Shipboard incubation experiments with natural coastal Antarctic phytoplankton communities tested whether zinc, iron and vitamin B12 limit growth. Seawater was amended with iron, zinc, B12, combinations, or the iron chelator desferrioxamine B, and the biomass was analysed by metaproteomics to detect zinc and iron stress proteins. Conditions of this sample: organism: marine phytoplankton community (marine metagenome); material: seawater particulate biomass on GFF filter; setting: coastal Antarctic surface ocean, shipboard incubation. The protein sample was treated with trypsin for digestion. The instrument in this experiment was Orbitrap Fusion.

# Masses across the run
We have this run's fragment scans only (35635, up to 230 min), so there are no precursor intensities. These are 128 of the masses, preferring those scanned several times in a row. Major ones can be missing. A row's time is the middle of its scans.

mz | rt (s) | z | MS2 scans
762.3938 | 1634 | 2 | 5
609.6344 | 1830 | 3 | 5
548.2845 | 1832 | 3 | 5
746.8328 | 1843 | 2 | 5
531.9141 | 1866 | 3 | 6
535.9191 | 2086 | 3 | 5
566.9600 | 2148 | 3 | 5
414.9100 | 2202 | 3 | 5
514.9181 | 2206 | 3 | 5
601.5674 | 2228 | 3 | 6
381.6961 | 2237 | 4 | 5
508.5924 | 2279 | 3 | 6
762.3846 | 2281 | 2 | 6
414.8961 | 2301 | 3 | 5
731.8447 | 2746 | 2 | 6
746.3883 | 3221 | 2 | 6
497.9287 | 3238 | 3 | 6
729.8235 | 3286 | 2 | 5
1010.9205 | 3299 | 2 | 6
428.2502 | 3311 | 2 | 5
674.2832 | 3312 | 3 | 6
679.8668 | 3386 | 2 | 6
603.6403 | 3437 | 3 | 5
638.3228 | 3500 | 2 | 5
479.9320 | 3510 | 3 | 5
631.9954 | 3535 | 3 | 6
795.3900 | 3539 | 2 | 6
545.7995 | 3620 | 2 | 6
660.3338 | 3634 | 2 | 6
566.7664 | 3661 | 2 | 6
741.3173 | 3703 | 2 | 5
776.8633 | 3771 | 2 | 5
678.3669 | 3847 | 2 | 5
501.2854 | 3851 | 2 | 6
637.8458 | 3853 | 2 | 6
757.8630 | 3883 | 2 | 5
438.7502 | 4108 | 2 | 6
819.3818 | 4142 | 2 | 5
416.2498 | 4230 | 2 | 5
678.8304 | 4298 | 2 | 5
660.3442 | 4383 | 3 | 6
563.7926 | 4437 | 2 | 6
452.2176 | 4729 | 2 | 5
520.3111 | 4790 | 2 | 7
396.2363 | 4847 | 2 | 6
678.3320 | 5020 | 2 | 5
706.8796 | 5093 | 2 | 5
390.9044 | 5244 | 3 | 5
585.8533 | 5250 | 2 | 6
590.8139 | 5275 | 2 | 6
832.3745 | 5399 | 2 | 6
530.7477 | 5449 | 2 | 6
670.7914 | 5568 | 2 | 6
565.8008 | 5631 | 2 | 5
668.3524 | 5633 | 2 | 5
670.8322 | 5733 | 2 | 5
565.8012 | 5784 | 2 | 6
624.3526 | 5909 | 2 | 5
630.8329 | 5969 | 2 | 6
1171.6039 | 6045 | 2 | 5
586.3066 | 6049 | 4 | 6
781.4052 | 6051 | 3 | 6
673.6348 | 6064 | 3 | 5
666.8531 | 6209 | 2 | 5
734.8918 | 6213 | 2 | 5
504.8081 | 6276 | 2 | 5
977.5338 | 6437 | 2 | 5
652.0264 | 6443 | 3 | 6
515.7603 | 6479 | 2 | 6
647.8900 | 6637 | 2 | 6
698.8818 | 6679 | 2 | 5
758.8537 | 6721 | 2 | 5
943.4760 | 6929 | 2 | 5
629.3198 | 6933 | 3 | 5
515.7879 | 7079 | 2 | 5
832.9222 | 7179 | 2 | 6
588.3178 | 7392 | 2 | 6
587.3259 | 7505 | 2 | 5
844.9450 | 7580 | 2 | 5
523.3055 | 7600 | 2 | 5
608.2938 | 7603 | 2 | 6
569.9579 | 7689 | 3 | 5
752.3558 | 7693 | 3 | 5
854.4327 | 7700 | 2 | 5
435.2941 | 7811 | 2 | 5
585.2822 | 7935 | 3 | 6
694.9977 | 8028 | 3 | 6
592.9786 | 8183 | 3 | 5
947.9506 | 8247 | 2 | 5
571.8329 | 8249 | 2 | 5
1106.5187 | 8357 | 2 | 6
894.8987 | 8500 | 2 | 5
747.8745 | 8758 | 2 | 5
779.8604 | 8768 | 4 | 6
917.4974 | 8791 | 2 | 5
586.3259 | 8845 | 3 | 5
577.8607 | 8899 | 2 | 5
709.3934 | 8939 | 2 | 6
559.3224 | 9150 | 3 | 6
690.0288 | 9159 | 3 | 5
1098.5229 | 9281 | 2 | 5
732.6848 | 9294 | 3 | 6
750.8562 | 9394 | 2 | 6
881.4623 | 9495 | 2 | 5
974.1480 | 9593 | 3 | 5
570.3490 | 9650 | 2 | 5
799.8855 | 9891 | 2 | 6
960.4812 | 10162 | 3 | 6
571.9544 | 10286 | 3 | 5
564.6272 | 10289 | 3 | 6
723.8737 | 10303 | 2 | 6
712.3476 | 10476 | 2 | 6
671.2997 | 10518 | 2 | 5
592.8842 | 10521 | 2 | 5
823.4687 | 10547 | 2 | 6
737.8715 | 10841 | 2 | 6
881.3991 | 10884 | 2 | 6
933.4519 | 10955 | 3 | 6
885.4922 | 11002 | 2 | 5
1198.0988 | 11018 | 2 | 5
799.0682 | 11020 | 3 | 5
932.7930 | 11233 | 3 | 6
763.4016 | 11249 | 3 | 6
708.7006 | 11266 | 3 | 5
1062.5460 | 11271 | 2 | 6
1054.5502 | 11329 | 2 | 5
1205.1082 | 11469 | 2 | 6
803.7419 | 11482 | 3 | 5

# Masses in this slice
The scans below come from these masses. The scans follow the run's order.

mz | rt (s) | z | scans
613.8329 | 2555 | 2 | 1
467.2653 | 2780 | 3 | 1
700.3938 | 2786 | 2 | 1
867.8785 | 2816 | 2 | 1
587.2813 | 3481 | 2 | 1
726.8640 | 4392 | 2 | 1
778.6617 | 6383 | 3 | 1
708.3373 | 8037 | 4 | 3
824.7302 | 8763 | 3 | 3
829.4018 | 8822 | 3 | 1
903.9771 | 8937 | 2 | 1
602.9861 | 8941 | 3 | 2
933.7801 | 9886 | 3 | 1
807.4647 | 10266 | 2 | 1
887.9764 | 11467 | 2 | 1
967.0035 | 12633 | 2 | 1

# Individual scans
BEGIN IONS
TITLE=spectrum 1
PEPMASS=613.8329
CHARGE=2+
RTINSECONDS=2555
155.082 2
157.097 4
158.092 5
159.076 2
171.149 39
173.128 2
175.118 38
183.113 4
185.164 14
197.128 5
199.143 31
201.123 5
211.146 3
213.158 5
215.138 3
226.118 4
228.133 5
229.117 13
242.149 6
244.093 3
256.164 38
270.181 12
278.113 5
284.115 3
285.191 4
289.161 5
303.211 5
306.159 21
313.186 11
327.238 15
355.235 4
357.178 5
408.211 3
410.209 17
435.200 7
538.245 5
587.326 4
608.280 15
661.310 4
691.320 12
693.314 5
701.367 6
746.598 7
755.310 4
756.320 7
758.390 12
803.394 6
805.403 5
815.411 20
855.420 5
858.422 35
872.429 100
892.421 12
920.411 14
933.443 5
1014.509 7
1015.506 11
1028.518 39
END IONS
Possible identities:
  VVGVGGGGGNAINR: firm
Matched peaks: int VG 157.097, y1-17 158.092, a2 171.149, y1 175.118, b2 199.143, int IN 228.133, b3 256.164, y2 289.161, int VGVG 313.186, a4 327.238, b4 355.235, y9^2 408.211, y5 587.326, y7 701.367, y8 758.390, y9 815.411, y10 872.429, y12 1028.518

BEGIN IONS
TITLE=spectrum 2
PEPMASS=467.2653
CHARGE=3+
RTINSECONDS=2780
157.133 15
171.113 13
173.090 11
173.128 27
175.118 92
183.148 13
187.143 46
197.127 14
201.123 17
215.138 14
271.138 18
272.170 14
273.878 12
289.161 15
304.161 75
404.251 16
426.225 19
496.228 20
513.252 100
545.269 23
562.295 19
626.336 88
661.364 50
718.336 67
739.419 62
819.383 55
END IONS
Possible identities:
  KYGGGVVLISHNR: firm
Matched peaks: int IS-28 173.128, y1 175.118, int IS 201.123, int GGGV 271.138, y2 289.161, y4-17 496.228, y4 513.252, b6-17 545.269, b6 562.295, y5 626.336, b7 661.364, y6 739.419

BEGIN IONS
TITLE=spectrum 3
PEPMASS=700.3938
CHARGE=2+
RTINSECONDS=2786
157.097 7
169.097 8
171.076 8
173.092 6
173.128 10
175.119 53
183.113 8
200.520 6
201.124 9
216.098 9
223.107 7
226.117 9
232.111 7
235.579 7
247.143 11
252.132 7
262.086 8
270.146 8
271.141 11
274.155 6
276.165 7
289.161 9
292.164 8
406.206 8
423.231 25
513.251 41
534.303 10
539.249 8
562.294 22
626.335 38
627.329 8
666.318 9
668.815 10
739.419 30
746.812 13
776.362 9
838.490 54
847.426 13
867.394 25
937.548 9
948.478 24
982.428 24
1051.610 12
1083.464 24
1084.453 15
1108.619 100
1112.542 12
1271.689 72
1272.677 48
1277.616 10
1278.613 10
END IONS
The same neutral mass as scan 2, in a different charge state and at about the same time. Shared peaks include scan 2's b6, y1, y2, y4, y5 and y6.
Possible identities:
  KYGGGVVLISHNR: firm
Matched peaks: int GV 157.097, int IS-28 173.128, y1 175.119, int IS-18 183.113, int IS 201.124, int GGGV 271.141, b2-18 274.155, y2 289.161, b2 292.164, b4 406.206, y4 513.251, a6 534.303, b6 562.294, y5 626.335, y6 739.419, y7 838.490, y8 937.548, y10 1051.610, y11 1108.619, y12 1271.689

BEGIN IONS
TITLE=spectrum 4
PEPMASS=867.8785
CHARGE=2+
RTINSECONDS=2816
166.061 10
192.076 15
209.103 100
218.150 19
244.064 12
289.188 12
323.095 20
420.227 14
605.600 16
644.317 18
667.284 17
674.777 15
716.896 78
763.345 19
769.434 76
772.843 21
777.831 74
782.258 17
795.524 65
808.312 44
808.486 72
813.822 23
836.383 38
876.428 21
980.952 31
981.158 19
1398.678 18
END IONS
Possible identities:
  AHM[Oxidation]M[Oxidation]EVQINGGDMAAK: good
Matched peaks: b2 209.103, y2 218.150, y3 289.188, y4 420.227, b6-64 667.284, y8 763.345, y9 876.428

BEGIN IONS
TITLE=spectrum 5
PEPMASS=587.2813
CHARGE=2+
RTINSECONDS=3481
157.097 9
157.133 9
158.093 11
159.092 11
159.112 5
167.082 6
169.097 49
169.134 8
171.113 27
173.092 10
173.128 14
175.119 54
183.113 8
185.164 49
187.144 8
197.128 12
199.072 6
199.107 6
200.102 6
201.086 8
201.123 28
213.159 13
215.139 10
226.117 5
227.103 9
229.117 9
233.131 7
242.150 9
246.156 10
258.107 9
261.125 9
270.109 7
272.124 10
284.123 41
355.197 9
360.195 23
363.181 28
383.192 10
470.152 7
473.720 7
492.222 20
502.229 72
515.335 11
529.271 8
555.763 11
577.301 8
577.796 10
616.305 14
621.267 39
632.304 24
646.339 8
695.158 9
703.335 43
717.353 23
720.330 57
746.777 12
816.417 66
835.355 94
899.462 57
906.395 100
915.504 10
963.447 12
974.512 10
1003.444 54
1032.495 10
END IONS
Possible identities:
  VAPADVEEGMR: firm
Matched peaks: y1-17 158.093, int AP 169.097, b2 171.113, y1 175.119, int VE-28 201.123, int VE 229.117, int PAD 284.123, y3 363.181, int PADV 383.192, y4 492.222, y9^2 502.229, y5 621.267, y6 720.330, y7 835.355, y8 906.395, y9 1003.444

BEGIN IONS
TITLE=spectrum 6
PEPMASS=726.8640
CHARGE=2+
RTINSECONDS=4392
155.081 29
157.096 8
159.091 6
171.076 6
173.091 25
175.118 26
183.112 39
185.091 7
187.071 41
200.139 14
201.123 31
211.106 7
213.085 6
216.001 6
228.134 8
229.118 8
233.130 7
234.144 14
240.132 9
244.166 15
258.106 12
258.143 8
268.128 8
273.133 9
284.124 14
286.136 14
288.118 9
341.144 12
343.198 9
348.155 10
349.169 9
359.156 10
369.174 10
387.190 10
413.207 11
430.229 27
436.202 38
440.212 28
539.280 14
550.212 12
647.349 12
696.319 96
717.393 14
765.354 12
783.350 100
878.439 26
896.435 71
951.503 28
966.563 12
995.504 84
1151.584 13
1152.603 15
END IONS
Possible identities:
  ATEGVVISPYSDSK: firm
Matched peaks: b2-18 155.081, int GV 157.096, b2 173.091, int IS-18 183.112, int SP 185.091, int EG 187.071, int IS 201.123, y2 234.144, b3-18 284.124, int TEG 288.118, b4-18 341.144, int SPY 348.155, y3 349.169, b4 359.156, int TEGV 387.190, y4 436.202, b5-18 440.212, b6-18 539.280, int PYSDS 550.212, y6 696.319, y7 783.350, y8 896.435, y9 995.504, y11 1151.584

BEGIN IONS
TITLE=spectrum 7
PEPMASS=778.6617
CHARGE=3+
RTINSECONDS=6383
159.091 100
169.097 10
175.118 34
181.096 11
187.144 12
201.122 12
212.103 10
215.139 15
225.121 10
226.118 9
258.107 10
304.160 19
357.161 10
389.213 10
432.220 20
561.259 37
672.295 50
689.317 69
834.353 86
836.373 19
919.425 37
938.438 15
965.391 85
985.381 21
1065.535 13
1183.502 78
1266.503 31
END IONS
Possible identities:
  IGEVHDGGATMDWM[Oxidation]EQEQER: good
Matched peaks: Imm-W 159.091, y1 175.118, int EQ 258.107, y2 304.160, y3 432.220, y4 561.259, y5-17 672.295, y5 689.317, b10-18 919.425, y7 965.391, b12 1183.502, y9 1266.503

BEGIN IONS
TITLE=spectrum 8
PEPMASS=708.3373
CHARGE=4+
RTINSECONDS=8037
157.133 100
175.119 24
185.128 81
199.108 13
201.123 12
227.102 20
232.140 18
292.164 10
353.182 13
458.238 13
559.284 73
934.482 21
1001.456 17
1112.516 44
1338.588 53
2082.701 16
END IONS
Possible identities:
  ALAGVDGVFHM[Oxidation]AAVHPEYGFADTPEGR: good
Matched peaks: a2 157.133, y1 175.119, b2 185.128, int TP 199.108, int PE 227.102, y2 232.140, y4 458.238, y5 559.284, y10 1112.516, y12 1338.588

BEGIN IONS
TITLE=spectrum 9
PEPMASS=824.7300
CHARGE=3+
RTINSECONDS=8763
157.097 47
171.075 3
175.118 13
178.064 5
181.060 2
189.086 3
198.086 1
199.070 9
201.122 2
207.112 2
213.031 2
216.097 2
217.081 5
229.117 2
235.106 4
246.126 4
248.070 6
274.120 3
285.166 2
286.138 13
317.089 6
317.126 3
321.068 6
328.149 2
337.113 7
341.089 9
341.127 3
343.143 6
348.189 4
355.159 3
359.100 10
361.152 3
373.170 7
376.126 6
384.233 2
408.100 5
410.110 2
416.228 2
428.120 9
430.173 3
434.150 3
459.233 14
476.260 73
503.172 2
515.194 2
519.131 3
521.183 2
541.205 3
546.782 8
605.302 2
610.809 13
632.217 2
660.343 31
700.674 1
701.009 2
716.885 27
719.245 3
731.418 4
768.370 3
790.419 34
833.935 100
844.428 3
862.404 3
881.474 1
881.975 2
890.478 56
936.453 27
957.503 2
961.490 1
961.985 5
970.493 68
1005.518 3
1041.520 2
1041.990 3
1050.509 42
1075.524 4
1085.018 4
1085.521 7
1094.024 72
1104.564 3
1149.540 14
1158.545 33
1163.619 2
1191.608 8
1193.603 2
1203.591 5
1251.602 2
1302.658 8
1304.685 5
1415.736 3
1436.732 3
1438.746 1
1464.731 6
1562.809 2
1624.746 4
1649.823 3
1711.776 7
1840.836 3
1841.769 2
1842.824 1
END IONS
Possible identities:
  GVESC[Carbamidomethyl]C[Carbamidomethyl]LSFIVQRPAYEPGFR: firm
Matched peaks: b2 157.097, y1 175.118, int ES-28 189.086, int ES-18 199.070, int LS 201.122, int SF-28 207.112, int ES 217.081, int VE 229.117, int SF 235.106, int C[Carbamidomethyl]L-28 246.126, int SC[Carbamidomethyl] 248.070, int C[Carbamidomethyl]L 274.120, int QR 285.166, b3 286.138, int C[Carbamidomethyl]C[Carbamidomethyl] 321.068, int C[Carbamidomethyl]LS-18 343.143, int LSF 348.189, b4-18 355.159, int C[Carbamidomethyl]LS 361.152, b4 373.170, int VQR 384.233, int SC[Carbamidomethyl]C[Carbamidomethyl] 408.100, int C[Carbamidomethyl]C[Carbamidomethyl]L 434.150, y4-17 459.233, y4 476.260, b5-18 515.194, int SC[Carbamidomethyl]C[Carbamidomethyl]L 521.183, y9^2 546.782, y5 605.302, y10^2 610.809, y11^2 660.343, y12^2 716.885, y6 768.370, y13^2 790.419, y14^2 833.935, y15-18^2 881.474, y15-18^2 iso1 881.975, y15^2 890.478, y8 936.453, y16-18^2 961.490, y16-17^2 961.985, y16^2 970.493, y17-17^2 1041.990, y17^2 1050.509, y9-17 1075.524, y18-18^2 1085.018, y18-18^2 iso1 1085.521, y18^2 1094.024, b20^2 1149.540, y19^2 1158.545, y10-17 1203.591, y11-17 1302.658, y12-17 1415.736, y13-17 1562.809

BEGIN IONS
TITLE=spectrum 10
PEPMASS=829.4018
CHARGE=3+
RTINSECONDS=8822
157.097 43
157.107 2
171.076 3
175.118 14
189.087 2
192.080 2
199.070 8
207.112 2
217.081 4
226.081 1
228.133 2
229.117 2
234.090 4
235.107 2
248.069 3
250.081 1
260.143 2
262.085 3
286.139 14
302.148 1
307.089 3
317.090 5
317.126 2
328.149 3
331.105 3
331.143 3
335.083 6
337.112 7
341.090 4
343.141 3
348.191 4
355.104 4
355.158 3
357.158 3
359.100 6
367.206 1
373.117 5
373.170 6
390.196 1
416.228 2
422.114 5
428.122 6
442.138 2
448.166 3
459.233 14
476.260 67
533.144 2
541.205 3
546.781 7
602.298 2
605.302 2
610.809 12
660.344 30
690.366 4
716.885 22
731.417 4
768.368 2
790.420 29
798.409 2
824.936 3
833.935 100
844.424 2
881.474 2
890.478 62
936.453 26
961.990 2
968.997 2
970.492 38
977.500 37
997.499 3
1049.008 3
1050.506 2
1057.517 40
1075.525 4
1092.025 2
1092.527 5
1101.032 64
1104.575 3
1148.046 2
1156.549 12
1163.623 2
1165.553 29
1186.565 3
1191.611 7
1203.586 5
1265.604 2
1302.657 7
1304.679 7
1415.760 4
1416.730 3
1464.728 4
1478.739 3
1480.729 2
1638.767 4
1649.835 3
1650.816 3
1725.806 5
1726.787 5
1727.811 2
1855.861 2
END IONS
Compared with scan 9, the neutral mass is about 14.02 Da heavier. Shared peaks include that scan's y9^2, y10^2, y11^2, y12^2, y13^2, y14^2, y15^2 and y16^2. Shifted by that mass, divided by the ion's charge: that scan's b20^2 to 1156.549, y17^2 to 1057.517, y18^2 to 1101.032, y19^2 to 1165.553.
Possible identities:
  GVESC[Propionamide]C[Carbamidomethyl]LSFIVQRPAYEPGFR: good
Matched peaks: b2 157.097, y1-18 157.107, y1 175.118, int ES-28 189.087, int ES-18 199.070, int SF-28 207.112, int ES 217.081, int VQ 228.133, int VE 229.117, int SC[Propionamide]-28 234.090, int SF 235.107, int SC[Propionamide] 262.085, b3 286.139, int PGF 302.148, int C[Propionamide]C[Carbamidomethyl]-28 307.089, int C[Propionamide]C[Carbamidomethyl] 335.083, int LSF 348.191, b4-18 355.158, b4 373.170, int SC[Propionamide]C[Carbamidomethyl] 422.114, int C[Propionamide]C[Carbamidomethyl]L 448.166, y4-17 459.233, y4 476.260, y9^2 546.781, y10-17^2 602.298, y5 605.302, y10^2 610.809, y11^2 660.344, y12^2 716.885, y6 768.368, y13^2 790.420, y14-18^2 824.936, y14^2 833.935, y15-18^2 881.474, y15^2 890.478, y8 936.453, y16^2 970.492, y17-17^2 1049.008, y17^2 1057.517, y9-17 1075.525, y18-18^2 1092.025, y18-17^2 1092.527, y18^2 1101.032, b20^2 1156.549, y19^2 1165.553, y10-17 1203.586, y11-17 1302.657, y14-17 1649.835

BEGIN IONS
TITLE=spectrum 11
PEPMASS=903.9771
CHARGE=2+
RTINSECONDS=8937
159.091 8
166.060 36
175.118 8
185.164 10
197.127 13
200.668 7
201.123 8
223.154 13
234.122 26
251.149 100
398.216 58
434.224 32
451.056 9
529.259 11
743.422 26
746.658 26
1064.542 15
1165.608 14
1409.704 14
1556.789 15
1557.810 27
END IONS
Possible identities:
  IHFMLTSYAPVISAEK: good
Matched peaks: int PV 197.127, int IS 201.123, a2 223.154, b2 251.149, b3 398.216, y4 434.224, b4 529.259, y7 743.422, y11 1165.608, y14 1556.789

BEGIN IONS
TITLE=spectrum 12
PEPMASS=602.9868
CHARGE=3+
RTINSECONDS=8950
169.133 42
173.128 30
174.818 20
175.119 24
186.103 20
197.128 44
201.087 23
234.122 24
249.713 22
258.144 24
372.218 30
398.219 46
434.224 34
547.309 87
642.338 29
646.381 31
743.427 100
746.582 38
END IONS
Same neutral mass as scan 11, at another charge and at about the same time. Recurring here: scan 11's b3, y4 and y7.
Possible identities:
  IHFMLTSYAPVISAEK: good
Matched peaks: int PV-28 169.133, int PV 197.128, int AE 201.087, y2-18 258.144, y7^2 372.218, b3 398.219, y4 434.224, y5 547.309, b5 642.338, y6 646.381, y7 743.427

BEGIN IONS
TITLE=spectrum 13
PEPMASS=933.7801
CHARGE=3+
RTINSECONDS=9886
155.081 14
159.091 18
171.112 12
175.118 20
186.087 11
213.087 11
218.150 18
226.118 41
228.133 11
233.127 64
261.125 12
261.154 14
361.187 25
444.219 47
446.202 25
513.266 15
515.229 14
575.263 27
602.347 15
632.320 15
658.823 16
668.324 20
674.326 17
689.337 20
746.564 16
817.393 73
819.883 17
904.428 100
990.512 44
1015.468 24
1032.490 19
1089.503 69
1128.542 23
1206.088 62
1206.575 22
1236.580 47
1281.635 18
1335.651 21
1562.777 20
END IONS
Possible identities: no reliable match
A peptide near this m/z would explain some peaks: SGPFGQIFRPDNFVFGQSGAGNNWAK/3 at m/z 933.45, with y2 218.150, b5 446.202, y5 632.320, y6 689.337, y8 817.393, y9 904.428, b9 990.512, y10 1032.490, y11 1089.503, y12 1236.580, y13 1335.651, b14 1562.777

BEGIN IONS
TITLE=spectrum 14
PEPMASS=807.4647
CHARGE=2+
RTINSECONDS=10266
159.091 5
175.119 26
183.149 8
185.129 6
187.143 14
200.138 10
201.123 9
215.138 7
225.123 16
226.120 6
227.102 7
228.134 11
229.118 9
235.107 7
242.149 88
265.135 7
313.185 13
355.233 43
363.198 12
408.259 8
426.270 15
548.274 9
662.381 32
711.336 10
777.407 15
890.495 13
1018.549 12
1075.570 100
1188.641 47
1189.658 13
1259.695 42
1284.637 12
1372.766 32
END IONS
Possible identities:
  LQLALGQLDSVISTR: firm
Matched peaks: y1 175.119, int LA 185.129, int IS 201.123, b2-17 225.123, int LD 229.118, b2 242.149, int QLA 313.185, b3 355.233, y3 363.198, b4-18 408.259, b4 426.270, y6 662.381, y7 777.407, y8 890.495, y9 1018.549, y10 1075.570, y11 1188.641, y12 1259.695, y13 1372.766

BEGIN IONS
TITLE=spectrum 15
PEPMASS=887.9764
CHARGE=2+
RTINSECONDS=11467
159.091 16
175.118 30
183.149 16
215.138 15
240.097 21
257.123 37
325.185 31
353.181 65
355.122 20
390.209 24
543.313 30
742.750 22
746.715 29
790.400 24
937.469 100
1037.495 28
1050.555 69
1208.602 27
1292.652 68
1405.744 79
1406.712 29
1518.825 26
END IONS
Possible identities:
  QQILNQIFGTLEAGSR: firm
Matched peaks: y1 175.118, int TL 215.138, b2-17 240.097, b2 257.123, b3-17 353.181, y4 390.209, y8 790.400, y9 937.469, y10 1050.555, y12 1292.652, y13 1405.744, y14 1518.825

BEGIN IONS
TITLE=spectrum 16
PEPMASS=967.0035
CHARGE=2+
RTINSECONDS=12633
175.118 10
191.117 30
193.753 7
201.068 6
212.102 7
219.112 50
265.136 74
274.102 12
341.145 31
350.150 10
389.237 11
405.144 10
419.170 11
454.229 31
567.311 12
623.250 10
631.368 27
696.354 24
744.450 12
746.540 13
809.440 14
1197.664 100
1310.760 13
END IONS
Possible identities:
  AFMSADLPNELIELLEK: fair
  AFM[Oxidation]AADLPNELIELLEK: speculative
The evidence is split between these peptides.
Matched peaks, assuming the first: a2 191.117, int PN 212.102, b2 219.112, int SAD 274.102, int PNE 341.145, b3 350.150, y3 389.237, int MSAD 405.144, b4-18 419.170, int LPNE 454.229, int PNELI 567.311, b6 623.250, y5 631.368, int PNELIE 696.354, y6 744.450, y10 1197.664, y11 1310.760

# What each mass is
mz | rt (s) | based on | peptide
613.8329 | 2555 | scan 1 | VVGVGGGGGNAINR
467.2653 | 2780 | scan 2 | KYGGGVVLISHNR
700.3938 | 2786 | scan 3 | KYGGGVVLISHNR
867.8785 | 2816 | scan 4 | AHM[Oxidation]M[Oxidation]EVQINGGDMAAK
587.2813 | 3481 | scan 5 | VAPADVEEGMR
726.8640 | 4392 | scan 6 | ATEGVVISPYSDSK
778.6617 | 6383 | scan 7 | IGEVHDGGATMDWM[Oxidation]EQEQER
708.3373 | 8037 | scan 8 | ALAGVDGVFHM[Oxidation]AAVHPEYGFADTPEGR
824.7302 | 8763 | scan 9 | GVESC[Carbamidomethyl]C[Carbamidomethyl]LSFIVQRPAYEPGFR
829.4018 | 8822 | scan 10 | GVESC[Propionamide]C[Carbamidomethyl]LSFIVQRPAYEPGFR
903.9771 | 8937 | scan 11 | IHFMLTSYAPVISAEK
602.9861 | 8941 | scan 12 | IHFMLTSYAPVISAEK
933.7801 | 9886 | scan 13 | unknown
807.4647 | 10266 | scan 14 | LQLALGQLDSVISTR
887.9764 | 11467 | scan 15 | QQILNQIFGTLEAGSR
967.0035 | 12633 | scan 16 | AFMSADLPNELIELLEK (uncertain)